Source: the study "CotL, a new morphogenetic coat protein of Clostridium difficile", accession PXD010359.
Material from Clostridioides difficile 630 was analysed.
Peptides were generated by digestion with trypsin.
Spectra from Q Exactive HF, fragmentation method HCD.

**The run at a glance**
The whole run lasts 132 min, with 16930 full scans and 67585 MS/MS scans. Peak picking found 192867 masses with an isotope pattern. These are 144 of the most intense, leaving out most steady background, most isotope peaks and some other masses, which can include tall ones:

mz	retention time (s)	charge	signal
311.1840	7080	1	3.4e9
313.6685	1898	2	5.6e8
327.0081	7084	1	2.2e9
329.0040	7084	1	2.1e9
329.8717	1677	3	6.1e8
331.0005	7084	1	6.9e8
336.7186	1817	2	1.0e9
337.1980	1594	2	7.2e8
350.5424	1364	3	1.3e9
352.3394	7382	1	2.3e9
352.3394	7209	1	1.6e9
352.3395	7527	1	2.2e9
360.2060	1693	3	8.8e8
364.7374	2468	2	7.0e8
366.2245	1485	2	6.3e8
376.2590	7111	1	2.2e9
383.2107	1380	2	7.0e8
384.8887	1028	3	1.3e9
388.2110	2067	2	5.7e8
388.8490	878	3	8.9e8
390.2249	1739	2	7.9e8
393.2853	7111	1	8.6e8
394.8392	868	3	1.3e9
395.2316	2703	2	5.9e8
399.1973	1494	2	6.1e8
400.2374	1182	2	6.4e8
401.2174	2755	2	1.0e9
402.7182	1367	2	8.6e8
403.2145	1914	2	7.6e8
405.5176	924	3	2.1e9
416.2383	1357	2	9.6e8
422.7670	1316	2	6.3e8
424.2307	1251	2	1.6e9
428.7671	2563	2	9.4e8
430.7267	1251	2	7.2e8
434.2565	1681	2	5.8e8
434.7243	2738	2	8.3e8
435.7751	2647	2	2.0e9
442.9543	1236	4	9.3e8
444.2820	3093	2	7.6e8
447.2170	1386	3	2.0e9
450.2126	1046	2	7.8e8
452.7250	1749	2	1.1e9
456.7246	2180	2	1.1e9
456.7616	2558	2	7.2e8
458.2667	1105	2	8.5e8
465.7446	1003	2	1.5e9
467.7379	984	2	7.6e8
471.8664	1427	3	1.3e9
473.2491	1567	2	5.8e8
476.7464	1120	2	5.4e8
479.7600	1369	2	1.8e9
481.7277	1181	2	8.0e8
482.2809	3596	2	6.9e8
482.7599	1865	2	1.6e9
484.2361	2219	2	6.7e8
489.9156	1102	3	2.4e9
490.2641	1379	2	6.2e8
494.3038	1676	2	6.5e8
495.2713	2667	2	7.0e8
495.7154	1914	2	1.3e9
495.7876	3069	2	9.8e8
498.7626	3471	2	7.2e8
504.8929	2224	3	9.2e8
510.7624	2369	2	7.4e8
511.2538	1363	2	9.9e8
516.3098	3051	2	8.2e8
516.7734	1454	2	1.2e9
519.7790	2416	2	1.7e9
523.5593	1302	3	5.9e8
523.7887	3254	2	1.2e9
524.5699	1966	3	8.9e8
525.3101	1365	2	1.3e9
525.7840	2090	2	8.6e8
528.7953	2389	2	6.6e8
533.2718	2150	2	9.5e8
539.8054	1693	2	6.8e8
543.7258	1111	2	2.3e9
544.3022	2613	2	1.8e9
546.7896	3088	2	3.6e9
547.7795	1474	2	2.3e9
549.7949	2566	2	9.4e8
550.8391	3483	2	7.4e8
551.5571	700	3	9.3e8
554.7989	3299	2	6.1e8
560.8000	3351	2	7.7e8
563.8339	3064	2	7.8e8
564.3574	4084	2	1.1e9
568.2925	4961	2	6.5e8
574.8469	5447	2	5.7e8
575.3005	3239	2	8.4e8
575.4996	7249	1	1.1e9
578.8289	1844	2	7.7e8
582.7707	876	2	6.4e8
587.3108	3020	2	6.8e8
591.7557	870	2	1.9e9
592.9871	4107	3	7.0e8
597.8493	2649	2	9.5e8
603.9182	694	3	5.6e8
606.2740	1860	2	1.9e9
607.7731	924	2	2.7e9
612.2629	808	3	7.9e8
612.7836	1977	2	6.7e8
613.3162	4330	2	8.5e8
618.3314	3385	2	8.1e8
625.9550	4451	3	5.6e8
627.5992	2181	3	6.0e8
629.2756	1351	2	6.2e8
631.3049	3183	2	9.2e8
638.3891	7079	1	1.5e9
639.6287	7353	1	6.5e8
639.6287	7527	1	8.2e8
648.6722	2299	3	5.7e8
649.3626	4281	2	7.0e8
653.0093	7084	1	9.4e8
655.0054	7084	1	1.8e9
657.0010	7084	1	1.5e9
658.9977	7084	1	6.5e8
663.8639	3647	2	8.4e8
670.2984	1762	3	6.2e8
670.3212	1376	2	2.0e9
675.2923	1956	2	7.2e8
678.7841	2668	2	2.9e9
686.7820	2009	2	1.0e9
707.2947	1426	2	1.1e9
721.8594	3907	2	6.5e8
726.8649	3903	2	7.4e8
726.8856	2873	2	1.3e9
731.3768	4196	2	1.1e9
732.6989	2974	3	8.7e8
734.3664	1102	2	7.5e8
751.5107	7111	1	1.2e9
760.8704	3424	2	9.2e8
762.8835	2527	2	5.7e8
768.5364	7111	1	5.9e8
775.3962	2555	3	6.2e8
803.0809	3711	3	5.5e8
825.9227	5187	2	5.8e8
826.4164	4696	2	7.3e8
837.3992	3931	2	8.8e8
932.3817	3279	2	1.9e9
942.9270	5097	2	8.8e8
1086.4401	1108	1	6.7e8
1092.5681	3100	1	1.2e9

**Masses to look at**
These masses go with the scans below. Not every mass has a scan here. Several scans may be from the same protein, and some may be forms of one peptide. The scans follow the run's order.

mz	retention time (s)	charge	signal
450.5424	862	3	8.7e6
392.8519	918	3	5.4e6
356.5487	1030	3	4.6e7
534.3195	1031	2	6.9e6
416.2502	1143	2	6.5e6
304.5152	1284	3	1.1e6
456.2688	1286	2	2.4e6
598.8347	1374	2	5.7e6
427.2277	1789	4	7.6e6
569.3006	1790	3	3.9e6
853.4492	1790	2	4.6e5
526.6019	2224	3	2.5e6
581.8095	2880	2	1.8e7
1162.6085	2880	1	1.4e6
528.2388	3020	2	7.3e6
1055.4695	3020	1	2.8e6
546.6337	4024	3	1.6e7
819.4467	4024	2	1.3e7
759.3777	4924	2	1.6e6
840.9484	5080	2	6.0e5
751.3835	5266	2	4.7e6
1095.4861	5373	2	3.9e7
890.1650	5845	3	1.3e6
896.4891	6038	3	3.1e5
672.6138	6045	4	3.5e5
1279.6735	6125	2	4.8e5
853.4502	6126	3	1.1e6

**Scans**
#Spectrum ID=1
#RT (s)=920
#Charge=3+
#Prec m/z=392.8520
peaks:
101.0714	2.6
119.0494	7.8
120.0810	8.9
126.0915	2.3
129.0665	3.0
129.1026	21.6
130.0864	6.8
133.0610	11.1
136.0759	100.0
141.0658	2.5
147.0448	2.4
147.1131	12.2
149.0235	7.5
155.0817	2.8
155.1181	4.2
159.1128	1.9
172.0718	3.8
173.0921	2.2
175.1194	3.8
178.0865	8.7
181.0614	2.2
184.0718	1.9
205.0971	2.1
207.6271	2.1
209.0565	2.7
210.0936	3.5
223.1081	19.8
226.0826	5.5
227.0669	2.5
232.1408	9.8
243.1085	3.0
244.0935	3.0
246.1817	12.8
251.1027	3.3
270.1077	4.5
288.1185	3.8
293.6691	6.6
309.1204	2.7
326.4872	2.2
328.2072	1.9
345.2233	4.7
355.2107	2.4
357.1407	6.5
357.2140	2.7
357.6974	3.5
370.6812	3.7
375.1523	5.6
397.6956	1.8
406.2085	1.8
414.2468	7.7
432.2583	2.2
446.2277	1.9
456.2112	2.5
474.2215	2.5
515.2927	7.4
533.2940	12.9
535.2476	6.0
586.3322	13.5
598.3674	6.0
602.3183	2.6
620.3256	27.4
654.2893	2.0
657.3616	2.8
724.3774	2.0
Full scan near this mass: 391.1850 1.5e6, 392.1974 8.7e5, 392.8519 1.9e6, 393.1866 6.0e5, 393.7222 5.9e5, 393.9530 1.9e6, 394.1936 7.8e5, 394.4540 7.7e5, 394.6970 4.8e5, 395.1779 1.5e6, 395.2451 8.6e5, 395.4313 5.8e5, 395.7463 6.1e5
Plausible peptides: not identified

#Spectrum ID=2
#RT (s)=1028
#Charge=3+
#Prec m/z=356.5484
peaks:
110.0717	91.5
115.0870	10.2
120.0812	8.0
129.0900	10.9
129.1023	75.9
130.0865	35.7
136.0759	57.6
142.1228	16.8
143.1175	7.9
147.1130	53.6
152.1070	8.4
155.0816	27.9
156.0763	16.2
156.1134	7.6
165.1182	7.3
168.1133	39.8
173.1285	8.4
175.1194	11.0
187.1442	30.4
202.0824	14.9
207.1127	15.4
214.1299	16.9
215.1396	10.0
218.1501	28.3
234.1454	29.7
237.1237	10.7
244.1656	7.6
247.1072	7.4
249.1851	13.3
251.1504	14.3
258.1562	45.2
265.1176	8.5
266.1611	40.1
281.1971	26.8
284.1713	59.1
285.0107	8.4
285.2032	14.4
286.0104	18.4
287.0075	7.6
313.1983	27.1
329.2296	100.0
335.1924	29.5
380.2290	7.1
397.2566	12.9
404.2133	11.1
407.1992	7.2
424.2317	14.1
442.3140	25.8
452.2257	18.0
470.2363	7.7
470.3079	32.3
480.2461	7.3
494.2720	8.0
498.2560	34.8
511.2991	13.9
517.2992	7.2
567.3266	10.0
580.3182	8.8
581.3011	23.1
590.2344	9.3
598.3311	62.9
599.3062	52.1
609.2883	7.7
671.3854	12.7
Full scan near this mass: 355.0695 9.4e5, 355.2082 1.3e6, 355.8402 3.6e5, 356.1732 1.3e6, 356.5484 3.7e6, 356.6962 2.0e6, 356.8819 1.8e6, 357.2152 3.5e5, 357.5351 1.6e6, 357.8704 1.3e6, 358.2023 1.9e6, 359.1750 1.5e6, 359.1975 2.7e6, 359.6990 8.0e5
Plausible peptides:
- RTVISNIHK (confidence 0.99)
Fragment assignments: y1+ at 147.1130 | y2+ at 284.1713 | y3+ at 397.2566 | y4+ at 511.2991 | y5+ at 598.3311 | b2+ at 258.1562 | b4+ at 470.3079 | b6+ at 671.3854 | y1-H2O+ at 129.1023 | y1-NH3+ at 130.0865 | y2-H2O+ at 266.1611 | y3-NH3+ at 380.2290 | y4-NH3+ at 494.2720 | y5-H2O+ at 580.3182 | y5-NH3+ at 581.3011 | a3+ at 329.2296 | a4+ at 442.3140 | int. SNIH at 452.2257 | imm H at 110.0717

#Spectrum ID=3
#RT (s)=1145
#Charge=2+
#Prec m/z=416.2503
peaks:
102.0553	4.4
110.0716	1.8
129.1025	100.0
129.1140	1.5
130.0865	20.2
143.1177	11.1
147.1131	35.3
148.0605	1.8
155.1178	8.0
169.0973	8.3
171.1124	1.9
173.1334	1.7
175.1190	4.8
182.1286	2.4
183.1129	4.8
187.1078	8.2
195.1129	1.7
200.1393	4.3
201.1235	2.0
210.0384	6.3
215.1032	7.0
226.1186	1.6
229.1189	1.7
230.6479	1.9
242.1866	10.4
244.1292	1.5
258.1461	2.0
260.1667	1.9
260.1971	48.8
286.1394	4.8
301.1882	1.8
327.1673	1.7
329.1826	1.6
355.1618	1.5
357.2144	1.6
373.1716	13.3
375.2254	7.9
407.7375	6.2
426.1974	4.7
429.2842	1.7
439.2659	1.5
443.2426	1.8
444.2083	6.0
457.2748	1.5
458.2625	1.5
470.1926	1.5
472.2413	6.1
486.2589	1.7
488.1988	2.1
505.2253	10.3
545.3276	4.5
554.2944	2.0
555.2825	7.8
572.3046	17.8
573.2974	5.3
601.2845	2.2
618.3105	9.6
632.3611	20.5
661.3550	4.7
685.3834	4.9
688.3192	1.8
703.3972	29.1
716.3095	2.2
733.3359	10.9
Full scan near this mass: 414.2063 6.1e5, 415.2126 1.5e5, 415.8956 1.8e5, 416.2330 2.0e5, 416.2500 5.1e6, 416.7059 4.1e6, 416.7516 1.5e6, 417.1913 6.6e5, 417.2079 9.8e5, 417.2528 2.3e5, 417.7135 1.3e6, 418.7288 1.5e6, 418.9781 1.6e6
Plausible peptides:
- KASGIDLK (confidence 0.99)
Fragment assignments: y1+ at 147.1131 | y2+ at 260.1971 | y3+ at 375.2254 | y5+ at 545.3276 | y6+ at 632.3611 | y7+ at 703.3972 | b2+ at 200.1393 | b5+ at 457.2748 | b6+ at 572.3046 | b7+ at 685.3834 | y1-H2O+ at 129.1025 | y1-NH3+ at 130.0865 | y2-H2O+ at 242.1866 | y3-H2O+ at 357.2144 | b2-H2O+ at 182.1286 | b2-NH3+ at 183.1129 | b4-NH3+ at 327.1673 | b5-H2O+ at 439.2659 | b6-H2O+ at 554.2944 | b6-NH3+ at 555.2825 | a5+ at 429.2842 | precursor-NH3++ at 407.7375 | int. GI-CO at 143.1177 | int. GI at 171.1124 | int. ID-CO at 201.1235 | int. ID at 229.1189 | int. SGI at 258.1461 | int. GID at 286.1394 | int. ASGI at 329.1826 | int. SGID at 373.1716

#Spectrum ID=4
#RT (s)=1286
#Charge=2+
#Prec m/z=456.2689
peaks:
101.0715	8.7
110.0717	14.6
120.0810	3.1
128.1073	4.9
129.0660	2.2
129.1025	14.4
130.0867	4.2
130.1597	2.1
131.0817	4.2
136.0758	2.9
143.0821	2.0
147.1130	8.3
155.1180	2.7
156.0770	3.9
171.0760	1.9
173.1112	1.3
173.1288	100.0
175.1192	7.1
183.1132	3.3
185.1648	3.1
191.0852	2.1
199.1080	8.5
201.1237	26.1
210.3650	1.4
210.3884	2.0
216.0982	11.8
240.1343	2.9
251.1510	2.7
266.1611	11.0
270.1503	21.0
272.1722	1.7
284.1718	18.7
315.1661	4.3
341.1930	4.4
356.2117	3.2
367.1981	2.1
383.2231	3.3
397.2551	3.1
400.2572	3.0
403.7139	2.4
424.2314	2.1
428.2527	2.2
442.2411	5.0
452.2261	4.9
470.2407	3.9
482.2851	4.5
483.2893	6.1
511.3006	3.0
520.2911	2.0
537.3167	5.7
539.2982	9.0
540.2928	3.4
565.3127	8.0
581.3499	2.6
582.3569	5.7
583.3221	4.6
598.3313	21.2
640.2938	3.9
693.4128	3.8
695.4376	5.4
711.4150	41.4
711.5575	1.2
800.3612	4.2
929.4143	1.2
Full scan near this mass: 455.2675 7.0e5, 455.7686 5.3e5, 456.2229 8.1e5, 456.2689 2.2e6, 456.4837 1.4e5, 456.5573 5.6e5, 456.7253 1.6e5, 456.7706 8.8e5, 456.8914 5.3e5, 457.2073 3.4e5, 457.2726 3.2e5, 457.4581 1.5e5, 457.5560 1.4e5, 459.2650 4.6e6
Relative to scan 2, this peptide measures about 156.10 Da lighter. Recurring here: scan 2's y1+, y2+, y3+, y4+ and y5+.
Plausible peptides:
- TVISNIHK (confidence 0.99)
Fragment assignments: y1+ at 147.1130 | y2+ at 284.1718 | y3+ at 397.2551 | y4+ at 511.3006 | y5+ at 598.3313 | y6+ at 711.4150 | y6++ at 356.2117 | b2+ at 201.1237 | y1-H2O+ at 129.1025 | y1-NH3+ at 130.0867 | y2-H2O+ at 266.1611 | b2-H2O+ at 183.1132 | a2+ at 173.1288 | int. IH at 251.1510 | int. ISN at 315.1661 | int. ISNI at 428.2527 | int. SNIH at 452.2261 | imm H at 110.0717

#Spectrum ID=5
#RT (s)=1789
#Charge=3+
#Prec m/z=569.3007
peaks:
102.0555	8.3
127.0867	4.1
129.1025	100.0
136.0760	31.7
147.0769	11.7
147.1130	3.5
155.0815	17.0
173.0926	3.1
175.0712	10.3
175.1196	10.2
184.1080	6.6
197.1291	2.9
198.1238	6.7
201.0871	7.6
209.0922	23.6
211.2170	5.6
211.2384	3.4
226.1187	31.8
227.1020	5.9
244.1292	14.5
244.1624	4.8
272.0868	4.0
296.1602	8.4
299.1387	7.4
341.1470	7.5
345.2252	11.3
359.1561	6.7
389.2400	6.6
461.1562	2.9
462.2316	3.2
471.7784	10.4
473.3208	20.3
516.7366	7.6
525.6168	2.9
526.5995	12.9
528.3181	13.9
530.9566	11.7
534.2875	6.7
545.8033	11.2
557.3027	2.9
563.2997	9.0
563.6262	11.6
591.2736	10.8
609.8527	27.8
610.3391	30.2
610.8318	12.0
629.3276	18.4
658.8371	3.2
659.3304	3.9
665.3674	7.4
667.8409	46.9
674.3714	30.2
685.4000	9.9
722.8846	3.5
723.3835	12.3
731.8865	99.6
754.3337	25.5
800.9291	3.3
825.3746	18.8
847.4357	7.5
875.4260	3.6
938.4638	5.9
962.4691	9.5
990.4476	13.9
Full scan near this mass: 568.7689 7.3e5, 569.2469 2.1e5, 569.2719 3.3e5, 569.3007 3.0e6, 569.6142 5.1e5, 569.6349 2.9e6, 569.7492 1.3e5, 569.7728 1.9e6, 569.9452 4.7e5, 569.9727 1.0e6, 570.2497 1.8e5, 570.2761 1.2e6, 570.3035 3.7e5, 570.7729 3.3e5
Plausible peptides:
- DKDEYLTRPDLGRK (confidence 0.99)
Fragment assignments: y1+ at 147.1130 | y4+ at 473.3208 | y6+ at 685.4000 | y8++ at 471.7784 | y9++ at 528.3181 | y10++ at 609.8527 | y11++ at 674.3714 | y12++ at 731.8865 | y13+++ at 530.9566 | b2+ at 244.1292 | b3+ at 359.1561 | y1-H2O+ at 129.1025 | y11-H2O++ at 665.3674 | y12-H2O++ at 722.8846 | b2-H2O+ at 226.1187 | b2-NH3+ at 227.1020 | b3-H2O+ at 341.1470 | precursor-H2O+++ at 563.2997 | precursor-NH3+++ at 563.6262 | imm E at 102.0555 | imm Y at 136.0760

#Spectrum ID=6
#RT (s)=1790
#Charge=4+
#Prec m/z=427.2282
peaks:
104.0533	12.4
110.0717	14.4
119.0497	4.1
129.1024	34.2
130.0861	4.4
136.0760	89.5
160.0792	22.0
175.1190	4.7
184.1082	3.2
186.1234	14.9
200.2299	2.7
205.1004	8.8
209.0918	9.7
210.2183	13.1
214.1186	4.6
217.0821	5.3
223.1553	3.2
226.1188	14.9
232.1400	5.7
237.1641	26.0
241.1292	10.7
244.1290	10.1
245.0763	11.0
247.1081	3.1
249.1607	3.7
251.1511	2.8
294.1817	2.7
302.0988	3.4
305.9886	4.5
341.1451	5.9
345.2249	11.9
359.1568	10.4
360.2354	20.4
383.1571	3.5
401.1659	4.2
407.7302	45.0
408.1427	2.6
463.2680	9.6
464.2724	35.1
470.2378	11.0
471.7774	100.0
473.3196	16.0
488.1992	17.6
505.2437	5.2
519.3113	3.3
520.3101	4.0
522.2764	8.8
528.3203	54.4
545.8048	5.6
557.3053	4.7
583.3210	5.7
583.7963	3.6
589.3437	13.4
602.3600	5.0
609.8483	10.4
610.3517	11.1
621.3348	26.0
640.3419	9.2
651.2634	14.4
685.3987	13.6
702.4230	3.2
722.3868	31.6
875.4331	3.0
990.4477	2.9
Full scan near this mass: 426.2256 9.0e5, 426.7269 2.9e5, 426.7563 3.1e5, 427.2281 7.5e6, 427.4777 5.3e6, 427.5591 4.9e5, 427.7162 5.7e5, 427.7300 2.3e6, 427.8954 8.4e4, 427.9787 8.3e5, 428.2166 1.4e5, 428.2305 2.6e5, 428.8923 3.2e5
The same neutral mass as scan 5, in a different charge state and at about the same time. The peaks in common include scan 5's b2+, b3+, y4+, y6+, y8++, y9++ and y10++.
Plausible peptides:
- DKDEYLTRPDLGRK (confidence 0.99)
Fragment assignments: y3+ at 360.2354 | y4+ at 473.3196 | y4++ at 237.1641 | y6+ at 685.3987 | y8++ at 471.7774 | y9++ at 528.3203 | y10++ at 609.8483 | b2+ at 244.1290 | b3+ at 359.1568 | b4+ at 488.1992 | b5+ at 651.2634 | y1-H2O+ at 129.1024 | y1-NH3+ at 130.0861 | y8-NH3++ at 463.2680 | y9-H2O++ at 519.3113 | b2-H2O+ at 226.1188 | b3-H2O+ at 341.1451 | int. DE-CO at 217.0821 | int. DE at 245.0763 | int. DEY at 408.1427 | int. TRPD at 470.2378 | imm Y at 136.0760 | y10++ 13C at 610.3517

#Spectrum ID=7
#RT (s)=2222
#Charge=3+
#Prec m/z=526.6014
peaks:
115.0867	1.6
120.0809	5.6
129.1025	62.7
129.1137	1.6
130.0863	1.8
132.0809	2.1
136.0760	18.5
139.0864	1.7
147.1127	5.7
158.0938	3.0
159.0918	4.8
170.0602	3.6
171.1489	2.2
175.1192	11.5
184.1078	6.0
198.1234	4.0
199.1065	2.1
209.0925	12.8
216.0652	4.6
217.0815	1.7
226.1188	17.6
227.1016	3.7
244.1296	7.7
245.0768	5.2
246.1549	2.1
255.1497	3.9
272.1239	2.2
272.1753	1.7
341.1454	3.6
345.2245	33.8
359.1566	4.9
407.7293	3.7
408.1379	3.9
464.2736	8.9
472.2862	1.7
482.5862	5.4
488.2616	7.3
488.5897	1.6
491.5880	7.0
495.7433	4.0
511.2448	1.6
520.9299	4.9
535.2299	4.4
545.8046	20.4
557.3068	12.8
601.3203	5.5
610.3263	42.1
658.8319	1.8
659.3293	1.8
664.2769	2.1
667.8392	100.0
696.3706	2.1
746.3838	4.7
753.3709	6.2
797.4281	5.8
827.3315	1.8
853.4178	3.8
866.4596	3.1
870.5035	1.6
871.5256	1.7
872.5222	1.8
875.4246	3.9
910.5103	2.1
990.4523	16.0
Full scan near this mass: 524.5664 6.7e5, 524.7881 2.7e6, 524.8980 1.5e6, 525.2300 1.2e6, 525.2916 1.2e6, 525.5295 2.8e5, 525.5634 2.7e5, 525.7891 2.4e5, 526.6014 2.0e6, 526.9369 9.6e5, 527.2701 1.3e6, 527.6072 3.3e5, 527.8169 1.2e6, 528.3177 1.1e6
Against scan 5, this peptide measures about 128.10 Da lighter. Recurring here: that scan's b2+ and b3+. Moved by the same mass, divided by the ion's charge: scan 5's y4+ to 345.2245 (y3+ here), y6+ to 557.3068 (y5+ here), y8++ to 407.7293 (y7++ here), y9++ to 464.2736 (y8++ here), y10++ to 545.8046 (y9++ here).
Plausible peptides:
- DKDEYLTRPDLGR (confidence 0.99)
Fragment assignments: y1+ at 175.1192 | y3+ at 345.2245 | y5+ at 557.3068 | y7++ at 407.7293 | y8++ at 464.2736 | y9++ at 545.8046 | y10++ at 610.3263 | y11++ at 667.8392 | y12+++ at 488.2616 | b2+ at 244.1296 | b3+ at 359.1566 | y1-NH3+ at 158.0938 | y7-NH3+ at 797.4281 | y8-NH3+ at 910.5103 | y10-H2O++ at 601.3203 | y11-H2O++ at 658.8319 | y11-NH3++ at 659.3293 | b2-H2O+ at 226.1188 | b2-NH3+ at 227.1016 | b3-H2O+ at 341.1454 | precursor-NH3+++ at 520.9299 | int. DE-CO at 217.0815 | int. DE at 245.0768 | int. DEY at 408.1379 | imm R at 129.1137 | imm Y at 136.0760

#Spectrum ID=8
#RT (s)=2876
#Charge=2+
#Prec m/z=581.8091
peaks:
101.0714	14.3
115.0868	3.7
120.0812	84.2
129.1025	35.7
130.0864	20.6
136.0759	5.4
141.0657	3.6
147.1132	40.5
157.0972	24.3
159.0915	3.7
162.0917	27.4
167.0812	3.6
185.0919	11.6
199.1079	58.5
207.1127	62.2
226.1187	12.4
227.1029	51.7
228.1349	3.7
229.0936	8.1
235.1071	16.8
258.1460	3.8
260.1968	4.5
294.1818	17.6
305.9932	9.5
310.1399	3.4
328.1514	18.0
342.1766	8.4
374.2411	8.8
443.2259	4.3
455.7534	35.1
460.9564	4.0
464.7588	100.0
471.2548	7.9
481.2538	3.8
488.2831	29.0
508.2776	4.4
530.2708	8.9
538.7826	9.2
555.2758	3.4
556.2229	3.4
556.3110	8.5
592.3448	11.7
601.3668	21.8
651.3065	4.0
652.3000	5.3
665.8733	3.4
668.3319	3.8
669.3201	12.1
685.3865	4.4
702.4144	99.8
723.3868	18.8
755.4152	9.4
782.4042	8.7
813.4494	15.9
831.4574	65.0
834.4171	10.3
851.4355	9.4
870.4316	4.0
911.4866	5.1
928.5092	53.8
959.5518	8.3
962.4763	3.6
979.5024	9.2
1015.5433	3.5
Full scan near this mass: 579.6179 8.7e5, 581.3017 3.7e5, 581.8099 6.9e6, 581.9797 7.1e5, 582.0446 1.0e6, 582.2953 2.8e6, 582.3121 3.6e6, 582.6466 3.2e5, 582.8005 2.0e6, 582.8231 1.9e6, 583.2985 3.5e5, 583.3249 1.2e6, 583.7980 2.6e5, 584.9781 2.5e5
Plausible peptides:
- FSPETINNIK (confidence 0.99)
Fragment assignments: y1+ at 147.1132 | y2+ at 260.1968 | y3+ at 374.2411 | y4+ at 488.2831 | y5+ at 601.3668 | y6+ at 702.4144 | y7+ at 831.4574 | y8+ at 928.5092 | y8++ at 464.7588 | y9+ at 1015.5433 | y9++ at 508.2776 | b2+ at 235.1071 | y1-H2O+ at 129.1025 | y1-NH3+ at 130.0864 | y4-NH3+ at 471.2548 | y6-NH3+ at 685.3865 | y7-H2O+ at 813.4494 | y8-NH3+ at 911.4866 | y8-H2O++ at 455.7534 | a2+ at 207.1127 | int. SP-CO at 157.0972 | int. SP-H2O at 167.0812 | int. SP at 185.0919 | int. PE-CO at 199.1079 | int. PE at 227.1029 | int. IN at 228.1349 | int. NN at 229.0936 | int. PET-H2O at 310.1399 | int. PET at 328.1514 | int. INN at 342.1766 | int. TINN at 443.2259 | int. PETIN at 555.2758 | int. PETINN at 669.3201 | imm F at 120.0812

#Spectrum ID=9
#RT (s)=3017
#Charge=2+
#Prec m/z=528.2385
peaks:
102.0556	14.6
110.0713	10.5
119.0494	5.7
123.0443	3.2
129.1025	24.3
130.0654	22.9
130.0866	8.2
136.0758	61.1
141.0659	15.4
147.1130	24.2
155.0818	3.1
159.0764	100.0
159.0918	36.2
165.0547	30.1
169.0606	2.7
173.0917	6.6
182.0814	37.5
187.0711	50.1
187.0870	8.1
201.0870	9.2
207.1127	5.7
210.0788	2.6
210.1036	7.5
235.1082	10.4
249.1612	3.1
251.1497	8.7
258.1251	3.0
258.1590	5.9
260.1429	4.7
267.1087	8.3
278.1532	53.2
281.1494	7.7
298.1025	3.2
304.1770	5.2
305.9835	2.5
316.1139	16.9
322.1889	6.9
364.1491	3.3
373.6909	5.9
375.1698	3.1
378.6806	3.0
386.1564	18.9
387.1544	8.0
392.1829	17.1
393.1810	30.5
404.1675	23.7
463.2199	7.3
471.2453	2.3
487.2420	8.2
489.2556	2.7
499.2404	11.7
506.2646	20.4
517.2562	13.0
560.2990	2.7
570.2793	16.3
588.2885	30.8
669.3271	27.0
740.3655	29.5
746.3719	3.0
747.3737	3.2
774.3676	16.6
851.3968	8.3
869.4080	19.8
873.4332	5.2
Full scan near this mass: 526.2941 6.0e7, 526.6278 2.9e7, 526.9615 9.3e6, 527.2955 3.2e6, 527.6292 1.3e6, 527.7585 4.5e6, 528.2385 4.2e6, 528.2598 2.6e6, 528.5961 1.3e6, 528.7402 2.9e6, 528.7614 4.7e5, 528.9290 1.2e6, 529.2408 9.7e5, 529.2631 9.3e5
Plausible peptides:
- DAEAYLDMK (confidence 0.99)
Fragment assignments: y1+ at 147.1130 | y2+ at 278.1532 | y3+ at 393.1810 | y4+ at 506.2646 | y5+ at 669.3271 | y6+ at 740.3655 | y7+ at 869.4080 | b2+ at 187.0711 | b3+ at 316.1139 | b4+ at 387.1544 | y1-H2O+ at 129.1025 | y1-NH3+ at 130.0866 | y2-H2O+ at 260.1429 | y3-H2O+ at 375.1698 | y7-H2O+ at 851.3968 | b2-H2O+ at 169.0606 | b3-H2O+ at 298.1025 | a2+ at 159.0764 | int. AE-CO at 173.0917 | int. AE at 201.0870 | int. AY-CO at 207.1127 | int. AY at 235.1082 | int. EAY at 364.1491 | int. YLD at 392.1829 | int. AYLD at 463.2199 | imm E at 102.0556 | imm Y at 136.0758

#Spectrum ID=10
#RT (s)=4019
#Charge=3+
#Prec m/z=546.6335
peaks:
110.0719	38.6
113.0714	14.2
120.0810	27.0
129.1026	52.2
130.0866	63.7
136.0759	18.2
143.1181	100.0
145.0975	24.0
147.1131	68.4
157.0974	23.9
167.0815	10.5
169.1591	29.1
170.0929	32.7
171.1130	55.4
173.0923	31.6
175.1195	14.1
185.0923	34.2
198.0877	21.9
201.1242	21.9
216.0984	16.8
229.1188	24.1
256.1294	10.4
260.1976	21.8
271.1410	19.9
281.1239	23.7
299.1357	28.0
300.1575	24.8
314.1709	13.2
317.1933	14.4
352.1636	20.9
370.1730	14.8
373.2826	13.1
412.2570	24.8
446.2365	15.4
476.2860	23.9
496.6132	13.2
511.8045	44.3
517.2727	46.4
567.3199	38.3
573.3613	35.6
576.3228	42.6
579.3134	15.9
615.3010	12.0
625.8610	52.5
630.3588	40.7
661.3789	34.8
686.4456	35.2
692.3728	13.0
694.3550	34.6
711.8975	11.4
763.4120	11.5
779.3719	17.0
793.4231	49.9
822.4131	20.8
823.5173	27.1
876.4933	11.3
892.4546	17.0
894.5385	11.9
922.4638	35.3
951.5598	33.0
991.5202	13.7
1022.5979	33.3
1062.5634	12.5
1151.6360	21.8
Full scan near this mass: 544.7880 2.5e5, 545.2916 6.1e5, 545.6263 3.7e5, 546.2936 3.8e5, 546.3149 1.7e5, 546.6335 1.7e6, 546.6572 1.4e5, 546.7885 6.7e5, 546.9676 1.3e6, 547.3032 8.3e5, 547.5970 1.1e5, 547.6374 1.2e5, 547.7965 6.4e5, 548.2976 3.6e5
Plausible peptides:
- GGTTAVEAGAHIAELIK (confidence 0.99)
Fragment assignments: y1+ at 147.1131 | y2+ at 260.1976 | y3+ at 373.2826 | y5+ at 573.3613 | y6+ at 686.4456 | y7++ at 412.2570 | y8+ at 894.5385 | y9+ at 951.5598 | y9++ at 476.2860 | y10+ at 1022.5979 | y10++ at 511.8045 | y11+ at 1151.6360 | y11++ at 576.3228 | y12++ at 625.8610 | y13++ at 661.3789 | y14++ at 711.8975 | b3+ at 216.0984 | y1-H2O+ at 129.1026 | y1-NH3+ at 130.0866 | y11-H2O++ at 567.3199 | b3-H2O+ at 198.0877 | b4-H2O+ at 299.1357 | b5-H2O+ at 370.1730 | int. TA-CO at 145.0975 | int. TA at 173.0923 | int. VE-CO at 201.1242 | int. VE at 229.1188 | int. IAE at 314.1709 | imm H at 110.0719
Apparently also in the isolation window: GIEYLAEAAR (2+, m/z 546.79): b2+ at 171.1130 | y1+ at 175.1195 | b3+ at 300.1575 | y3+ at 317.1933 | y4+ at 446.2365 | y5+ at 517.2727 | y6+ at 630.3588 | y7+ at 793.4231 | y8+ at 922.4638

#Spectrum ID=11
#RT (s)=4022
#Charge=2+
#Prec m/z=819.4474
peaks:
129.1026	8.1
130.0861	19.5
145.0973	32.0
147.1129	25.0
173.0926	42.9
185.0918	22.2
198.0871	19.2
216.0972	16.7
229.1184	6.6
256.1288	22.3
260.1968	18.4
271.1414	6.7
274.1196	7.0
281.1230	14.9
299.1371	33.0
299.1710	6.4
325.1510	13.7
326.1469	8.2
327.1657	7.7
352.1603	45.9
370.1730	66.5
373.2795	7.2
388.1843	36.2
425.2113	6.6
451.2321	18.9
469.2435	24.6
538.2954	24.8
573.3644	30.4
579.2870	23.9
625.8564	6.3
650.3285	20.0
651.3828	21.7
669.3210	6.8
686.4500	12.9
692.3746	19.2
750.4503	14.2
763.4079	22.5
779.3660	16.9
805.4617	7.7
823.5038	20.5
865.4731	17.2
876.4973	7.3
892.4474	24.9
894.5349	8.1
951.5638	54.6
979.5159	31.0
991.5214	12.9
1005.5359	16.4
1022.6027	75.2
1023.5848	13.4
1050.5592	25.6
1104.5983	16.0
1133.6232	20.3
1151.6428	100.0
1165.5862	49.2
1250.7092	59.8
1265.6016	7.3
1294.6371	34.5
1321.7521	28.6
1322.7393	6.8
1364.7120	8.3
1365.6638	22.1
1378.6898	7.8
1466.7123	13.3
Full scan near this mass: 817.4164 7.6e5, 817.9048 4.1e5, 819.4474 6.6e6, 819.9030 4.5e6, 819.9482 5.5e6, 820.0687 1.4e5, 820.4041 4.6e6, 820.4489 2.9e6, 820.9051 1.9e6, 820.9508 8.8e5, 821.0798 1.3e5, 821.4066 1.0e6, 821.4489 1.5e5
Same neutral mass as scan 10, at another charge and at about the same time. Shared peaks include that scan's y3+, y5+, y6+, y8+, y9+, y10+, y11+ and y12++.
Plausible peptides:
- GGTTAVEAGAHIAELIK (confidence 0.99)
Fragment assignments: y1+ at 147.1129 | y2+ at 260.1968 | y3+ at 373.2795 | y5+ at 573.3644 | y6+ at 686.4500 | y7+ at 823.5038 | y8+ at 894.5349 | y9+ at 951.5638 | y10+ at 1022.6027 | y11+ at 1151.6428 | y12+ at 1250.7092 | y12++ at 625.8564 | y13+ at 1321.7521 | b3+ at 216.0972 | b5+ at 388.1843 | b14+ at 1265.6016 | b15+ at 1378.6898 | y1-H2O+ at 129.1026 | y1-NH3+ at 130.0861 | y11-H2O+ at 1133.6232 | b3-H2O+ at 198.0871 | b4-H2O+ at 299.1371 | b5-H2O+ at 370.1730 | b6-H2O+ at 469.2435 | b8-H2O+ at 669.3210 | int. TA-CO at 145.0973 | int. TA at 173.0926 | int. VE at 229.1184 | int. HIAE at 451.2321

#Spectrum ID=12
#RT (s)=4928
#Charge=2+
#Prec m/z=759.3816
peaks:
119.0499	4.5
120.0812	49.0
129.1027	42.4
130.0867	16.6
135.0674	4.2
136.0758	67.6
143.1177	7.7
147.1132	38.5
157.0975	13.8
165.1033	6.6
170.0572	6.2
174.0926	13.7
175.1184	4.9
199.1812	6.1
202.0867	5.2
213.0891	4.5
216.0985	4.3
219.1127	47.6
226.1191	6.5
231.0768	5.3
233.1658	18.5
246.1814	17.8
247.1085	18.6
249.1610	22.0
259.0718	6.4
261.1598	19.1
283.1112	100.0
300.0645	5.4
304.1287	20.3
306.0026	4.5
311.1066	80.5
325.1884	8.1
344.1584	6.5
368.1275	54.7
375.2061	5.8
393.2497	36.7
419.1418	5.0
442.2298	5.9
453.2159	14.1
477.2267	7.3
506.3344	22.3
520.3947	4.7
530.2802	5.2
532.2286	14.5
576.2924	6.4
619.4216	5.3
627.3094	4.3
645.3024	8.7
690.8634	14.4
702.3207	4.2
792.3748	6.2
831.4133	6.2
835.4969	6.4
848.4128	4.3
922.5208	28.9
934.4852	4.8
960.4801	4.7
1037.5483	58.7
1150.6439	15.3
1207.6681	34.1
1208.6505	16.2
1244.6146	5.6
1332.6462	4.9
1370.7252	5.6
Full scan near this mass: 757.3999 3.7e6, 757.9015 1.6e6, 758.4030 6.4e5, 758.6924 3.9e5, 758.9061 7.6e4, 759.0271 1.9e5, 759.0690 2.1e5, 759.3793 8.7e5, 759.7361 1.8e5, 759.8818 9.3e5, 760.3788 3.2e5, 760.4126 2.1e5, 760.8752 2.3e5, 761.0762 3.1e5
Plausible peptides:
- M[+15.9949]YGIDSSEILFVK (confidence 0.99)
Fragment assignments: y1+ at 147.1132 | y2+ at 246.1814 | y3+ at 393.2497 | y4+ at 506.3344 | y5+ at 619.4216 | y7+ at 835.4969 | y8+ at 922.5208 | y9+ at 1037.5483 | y10+ at 1150.6439 | y11+ at 1207.6681 | y12+ at 1370.7252 | b2+ at 311.1066 | b3+ at 368.1275 | y1-H2O+ at 129.1027 | y1-NH3+ at 130.0867 | b2-CH4SO+ at 247.1085 | b3-CH4SO+ at 304.1287 | a2+ at 283.1112 | int. LF-CO at 233.1658 | int. LF at 261.1598 | int. DSSE at 419.1418 | imm F at 120.0812 | imm Y at 136.0758

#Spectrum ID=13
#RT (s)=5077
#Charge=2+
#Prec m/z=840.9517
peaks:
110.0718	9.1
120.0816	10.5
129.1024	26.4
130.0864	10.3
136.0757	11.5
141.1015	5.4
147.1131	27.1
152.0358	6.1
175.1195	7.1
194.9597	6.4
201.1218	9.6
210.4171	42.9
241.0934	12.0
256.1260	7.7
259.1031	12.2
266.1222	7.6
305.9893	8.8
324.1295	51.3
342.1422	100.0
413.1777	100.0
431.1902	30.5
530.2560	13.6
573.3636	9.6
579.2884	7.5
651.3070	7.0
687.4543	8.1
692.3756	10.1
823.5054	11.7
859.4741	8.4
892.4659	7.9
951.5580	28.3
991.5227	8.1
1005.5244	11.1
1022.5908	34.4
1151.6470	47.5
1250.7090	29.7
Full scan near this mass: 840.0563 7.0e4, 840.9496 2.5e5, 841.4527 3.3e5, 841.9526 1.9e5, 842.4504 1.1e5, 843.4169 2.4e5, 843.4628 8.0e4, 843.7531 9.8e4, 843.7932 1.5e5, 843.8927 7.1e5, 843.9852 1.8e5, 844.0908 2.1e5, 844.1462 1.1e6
Compared with scan 11, this peptide measures about 43.01 Da heavier. The peaks in common include scan 11's y1+, y5+, y7+, y9+, y10+, y11+ and y12+. Moved by the same mass: that scan's b3+ to 259.1031, b5+ to 431.1902.
Plausible peptides:
- [+43.0058]-GGTTAVEAGAHIAELIK (confidence 0.85)
Fragment assignments: y1+ at 147.1131 | y5+ at 573.3636 | y7+ at 823.5054 | y9+ at 951.5580 | y10+ at 1022.5908 | y11+ at 1151.6470 | y12+ at 1250.7090 | b3+ at 259.1031 | b5+ at 431.1902 | b6+ at 530.2560 | y1-H2O+ at 129.1024 | y1-NH3+ at 130.0864 | b3-H2O+ at 241.0934 | b4-H2O+ at 342.1422 | b5-H2O+ at 413.1777 | imm H at 110.0718

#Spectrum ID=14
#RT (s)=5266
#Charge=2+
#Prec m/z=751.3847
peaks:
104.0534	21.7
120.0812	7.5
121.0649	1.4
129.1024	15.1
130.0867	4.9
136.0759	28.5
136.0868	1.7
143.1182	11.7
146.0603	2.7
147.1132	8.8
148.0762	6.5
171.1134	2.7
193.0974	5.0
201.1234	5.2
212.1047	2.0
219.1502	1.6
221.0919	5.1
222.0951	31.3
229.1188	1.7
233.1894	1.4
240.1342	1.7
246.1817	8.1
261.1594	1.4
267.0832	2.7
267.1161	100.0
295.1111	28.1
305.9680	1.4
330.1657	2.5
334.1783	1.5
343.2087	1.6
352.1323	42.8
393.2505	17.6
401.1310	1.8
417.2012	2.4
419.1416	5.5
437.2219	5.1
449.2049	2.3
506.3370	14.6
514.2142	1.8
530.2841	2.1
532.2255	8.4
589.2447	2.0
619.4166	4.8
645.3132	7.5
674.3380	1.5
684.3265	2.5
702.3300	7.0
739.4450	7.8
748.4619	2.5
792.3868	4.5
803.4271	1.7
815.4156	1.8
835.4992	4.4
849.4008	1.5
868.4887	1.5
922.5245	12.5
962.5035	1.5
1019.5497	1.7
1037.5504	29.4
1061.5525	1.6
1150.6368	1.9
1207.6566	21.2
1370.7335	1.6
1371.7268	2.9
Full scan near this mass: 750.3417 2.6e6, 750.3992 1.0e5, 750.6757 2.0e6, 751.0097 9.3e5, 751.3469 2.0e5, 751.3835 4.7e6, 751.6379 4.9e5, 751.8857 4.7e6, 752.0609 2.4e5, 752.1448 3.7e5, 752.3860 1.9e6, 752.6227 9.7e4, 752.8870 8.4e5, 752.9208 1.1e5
Relative to scan 12, this peptide measures about 15.99 Da lighter. Shared peaks include that scan's y4+, y5+, y7+, y8+, y9+, y10+, y11+ and y12+. Moved by the same mass: scan 12's b2+ to 295.1111, b3+ to 352.1323.
Plausible peptides:
- MYGIDSSEILFVK (confidence 0.99)
Fragment assignments: y1+ at 147.1132 | y2+ at 246.1817 | y3+ at 393.2505 | y4+ at 506.3370 | y5+ at 619.4166 | y6+ at 748.4619 | y7+ at 835.4992 | y8+ at 922.5245 | y9+ at 1037.5504 | y10+ at 1150.6368 | y11+ at 1207.6566 | y12+ at 1370.7335 | b2+ at 295.1111 | b3+ at 352.1323 | y1-H2O+ at 129.1024 | y1-NH3+ at 130.0867 | y9-H2O+ at 1019.5497 | a2+ at 267.1161 | int. GI-CO at 143.1182 | int. GI at 171.1134 | int. YG-CO at 193.0974 | int. ID-CO at 201.1234 | int. YG at 221.0919 | int. ID at 229.1188 | int. LF at 261.1594 | int. SEI at 330.1657 | int. YGI at 334.1783 | int. SSEI at 417.2012 | int. DSSE at 419.1416 | int. YGID at 449.2049 | imm M at 104.0534 | imm F at 120.0812 | imm Y at 136.0759

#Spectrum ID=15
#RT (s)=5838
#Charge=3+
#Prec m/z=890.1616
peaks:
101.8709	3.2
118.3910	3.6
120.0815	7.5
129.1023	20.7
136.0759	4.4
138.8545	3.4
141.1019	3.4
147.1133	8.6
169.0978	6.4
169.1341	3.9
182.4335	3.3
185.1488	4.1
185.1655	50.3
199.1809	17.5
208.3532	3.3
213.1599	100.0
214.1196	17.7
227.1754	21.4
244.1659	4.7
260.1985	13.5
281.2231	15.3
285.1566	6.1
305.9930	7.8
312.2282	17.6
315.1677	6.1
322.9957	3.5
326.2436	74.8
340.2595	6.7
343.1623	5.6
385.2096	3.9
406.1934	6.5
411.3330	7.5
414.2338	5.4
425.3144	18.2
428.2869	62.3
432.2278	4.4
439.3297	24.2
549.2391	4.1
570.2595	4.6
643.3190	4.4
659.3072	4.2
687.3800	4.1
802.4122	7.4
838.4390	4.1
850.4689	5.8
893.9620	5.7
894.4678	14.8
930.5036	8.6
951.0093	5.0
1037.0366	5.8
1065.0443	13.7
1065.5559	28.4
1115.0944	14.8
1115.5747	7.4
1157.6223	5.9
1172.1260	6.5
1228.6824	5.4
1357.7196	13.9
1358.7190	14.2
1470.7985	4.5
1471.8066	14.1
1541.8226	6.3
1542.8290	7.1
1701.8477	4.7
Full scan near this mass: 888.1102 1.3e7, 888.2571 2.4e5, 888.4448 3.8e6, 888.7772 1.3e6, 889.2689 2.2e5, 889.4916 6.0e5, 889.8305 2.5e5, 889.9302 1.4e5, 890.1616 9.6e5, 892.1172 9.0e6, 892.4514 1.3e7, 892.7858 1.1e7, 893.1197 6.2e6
Plausible peptides:
- VLILVGDGLSSAAIEANLKDC[+57.0215]VPAIK with an M+2 precursor (confidence 0.85)
- VLILVGDGLSSAAIEAN[+0.9840]LKDC[+57.0215]VPAIK with an M+1 precursor (confidence 0.10)
The extra dalton could be deamidation or an isotope peak.
Fragment assignments for the leading candidate: y1+ at 147.1133 | y2+ at 260.1985 | y4+ at 428.2869 | y6+ at 687.3800 | y7+ at 802.4122 | y8+ at 930.5036 | y10+ at 1157.6223 | y11+ at 1228.6824 | y12+ at 1357.7196 | y13+ at 1470.7985 | y14+ at 1541.8226 | y16++ at 850.4689 | y17++ at 893.9620 | y21++ at 1065.0443 | b2+ at 213.1599 | b3+ at 326.2436 | b4+ at 439.3297 | y1-H2O+ at 129.1023 | a2+ at 185.1655 | a4+ at 411.3330 | int. PA-CO at 141.1019 | int. PA at 169.0978 | int. LI-CO at 199.1809 | int. LI at 227.1754 | int. LIL at 340.2595 | int. GDGL at 343.1623 | int. LVGD at 385.2096 | y17++ 13C at 894.4678 | y12+ 13C at 1358.7190 | y13+ 13C at 1471.8066 | y14+ 13C at 1542.8290

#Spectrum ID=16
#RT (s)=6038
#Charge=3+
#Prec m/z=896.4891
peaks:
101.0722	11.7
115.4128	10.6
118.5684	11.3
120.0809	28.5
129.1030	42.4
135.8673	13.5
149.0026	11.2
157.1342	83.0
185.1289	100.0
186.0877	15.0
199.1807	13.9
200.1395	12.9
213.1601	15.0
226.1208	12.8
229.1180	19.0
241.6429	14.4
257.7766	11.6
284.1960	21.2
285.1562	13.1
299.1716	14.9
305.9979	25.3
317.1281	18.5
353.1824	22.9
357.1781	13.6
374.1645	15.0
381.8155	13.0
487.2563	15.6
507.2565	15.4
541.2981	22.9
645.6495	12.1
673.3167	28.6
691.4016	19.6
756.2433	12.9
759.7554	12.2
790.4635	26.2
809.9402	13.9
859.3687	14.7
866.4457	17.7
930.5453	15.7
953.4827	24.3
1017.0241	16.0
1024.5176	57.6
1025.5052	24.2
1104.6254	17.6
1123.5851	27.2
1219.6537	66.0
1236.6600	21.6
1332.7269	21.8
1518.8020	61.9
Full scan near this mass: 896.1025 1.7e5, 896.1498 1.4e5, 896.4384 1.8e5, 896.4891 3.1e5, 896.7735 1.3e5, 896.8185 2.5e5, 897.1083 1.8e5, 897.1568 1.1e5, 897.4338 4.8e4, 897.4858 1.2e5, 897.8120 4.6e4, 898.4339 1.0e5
Plausible peptides:
- ALVEQLVGQMVGELDTNVVSETVKK with an M+1 precursor (confidence 0.90)
Fragment assignments: y6+ at 691.4016 | y7+ at 790.4635 | y10+ at 1104.6254 | y11+ at 1219.6537 | y12+ at 1332.7269 | y14+ at 1518.8020 | y19++ at 1017.0241 | b2+ at 185.1289 | b3+ at 284.1960 | b5+ at 541.2981 | y1-H2O+ at 129.1030 | y16-NH3++ at 866.4457 | a2+ at 157.1342 | int. GQ at 186.0877 | int. LV at 213.1601 | int. VE at 229.1180 | int. VGQ at 285.1562 | int. GQM at 317.1281 | int. VEQ at 357.1781 | imm Q at 101.0722

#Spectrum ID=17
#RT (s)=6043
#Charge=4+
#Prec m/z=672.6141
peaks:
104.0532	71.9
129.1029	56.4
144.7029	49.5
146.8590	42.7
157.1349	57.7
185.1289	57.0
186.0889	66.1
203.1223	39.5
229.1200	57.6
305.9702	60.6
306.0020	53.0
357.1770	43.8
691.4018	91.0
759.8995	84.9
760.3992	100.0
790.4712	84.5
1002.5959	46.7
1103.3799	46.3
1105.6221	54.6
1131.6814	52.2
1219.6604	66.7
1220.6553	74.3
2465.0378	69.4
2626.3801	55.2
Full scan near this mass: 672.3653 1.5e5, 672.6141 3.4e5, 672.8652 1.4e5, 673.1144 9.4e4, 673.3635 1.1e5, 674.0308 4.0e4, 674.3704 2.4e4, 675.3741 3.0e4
Plausible peptides:
- ALVEQLVGQMVGELDTNVVSETVKK with an M+1 precursor (confidence 0.55)
Fragment assignments: y6+ at 691.4018 | y7+ at 790.4712 | y11+ at 1219.6604 | b2+ at 185.1289 | y1-H2O+ at 129.1029 | a2+ at 157.1349 | int. VEQ at 357.1770 | imm M at 104.0532 | y11+ 13C at 1220.6553

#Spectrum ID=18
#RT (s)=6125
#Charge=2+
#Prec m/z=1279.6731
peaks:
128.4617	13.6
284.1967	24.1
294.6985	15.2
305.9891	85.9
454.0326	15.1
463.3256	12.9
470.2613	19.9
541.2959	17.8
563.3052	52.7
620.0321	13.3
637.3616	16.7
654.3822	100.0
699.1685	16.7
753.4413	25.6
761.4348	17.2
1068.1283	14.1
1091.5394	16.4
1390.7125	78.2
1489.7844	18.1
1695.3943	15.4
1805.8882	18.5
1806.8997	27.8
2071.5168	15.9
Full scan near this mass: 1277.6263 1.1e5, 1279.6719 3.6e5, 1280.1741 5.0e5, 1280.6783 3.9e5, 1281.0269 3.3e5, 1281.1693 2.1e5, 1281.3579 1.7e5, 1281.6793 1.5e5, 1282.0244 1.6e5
Plausible peptides:
- ALVEQLVGQMVGELDTNVVSETVK (confidence 0.90)
Fragment assignments: y5+ at 563.3052 | y7+ at 761.4348 | y10+ at 1091.5394 | y13+ at 1390.7125 | y14+ at 1489.7844 | y17+ at 1805.8882 | b3+ at 284.1967 | b5+ at 541.2959 | b6+ at 654.3822 | b7+ at 753.4413 | b6-NH3+ at 637.3616 | int. LVEQ at 470.2613 | y17+ 13C at 1806.8997

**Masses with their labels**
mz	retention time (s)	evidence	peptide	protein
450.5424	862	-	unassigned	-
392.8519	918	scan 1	unassigned	-
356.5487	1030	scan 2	RTVISNIHK	eutC
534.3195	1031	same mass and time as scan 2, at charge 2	RTVISNIHK	eutC
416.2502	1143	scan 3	KASGIDLK	eutC
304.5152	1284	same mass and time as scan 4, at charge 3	TVISNIHK	eutC
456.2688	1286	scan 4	TVISNIHK	eutC
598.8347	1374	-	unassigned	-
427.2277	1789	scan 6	DKDEYLTRPDLGRK	eutC
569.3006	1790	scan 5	DKDEYLTRPDLGRK	eutC
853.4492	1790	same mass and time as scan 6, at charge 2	DKDEYLTRPDLGRK	eutC
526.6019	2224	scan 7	DKDEYLTRPDLGR	eutC
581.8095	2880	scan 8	FSPETINNIK	eutC
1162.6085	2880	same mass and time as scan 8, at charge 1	FSPETINNIK	eutC
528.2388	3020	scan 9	DAEAYLDMK	eutC
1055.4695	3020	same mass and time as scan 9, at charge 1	DAEAYLDMK	eutC
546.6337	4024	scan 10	GGTTAVEAGAHIAELIK	eutC
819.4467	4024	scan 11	GGTTAVEAGAHIAELIK	eutC
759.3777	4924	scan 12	M[+15.9949]YGIDSSEILFVK	eutC
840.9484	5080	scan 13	[+43.0058]-GGTTAVEAGAHIAELIK	eutC
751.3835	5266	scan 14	MYGIDSSEILFVK	eutC
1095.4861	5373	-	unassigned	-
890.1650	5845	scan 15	VLILVGDGLSSAAIEANLKDC[+57.0215]VPAIK with an M+2 precursor	eutC
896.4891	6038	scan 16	ALVEQLVGQMVGELDTNVVSETVKK with an M+1 precursor	eutC
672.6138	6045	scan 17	ALVEQLVGQMVGELDTNVVSETVKK with an M+1 precursor (uncertain)	eutC, if the peptide is right
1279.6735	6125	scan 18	ALVEQLVGQMVGELDTNVVSETVK	eutC
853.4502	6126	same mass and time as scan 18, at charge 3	ALVEQLVGQMVGELDTNVVSETVK	eutC

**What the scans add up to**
- Scans 2, 3, 4, 5, 6, 7, 8, 9, 10, 11, 12, 13, 14, 15, 16 and 18: 12 peptides of Ethanolamine ammonia-lyase small subunit (eutC, Q187M6). These scans cover residues 8-32, 63-71, 129-152, 161-186, 191-203, 255-280 and 286-293 of its 293 residues. Scan 17 may belong here too.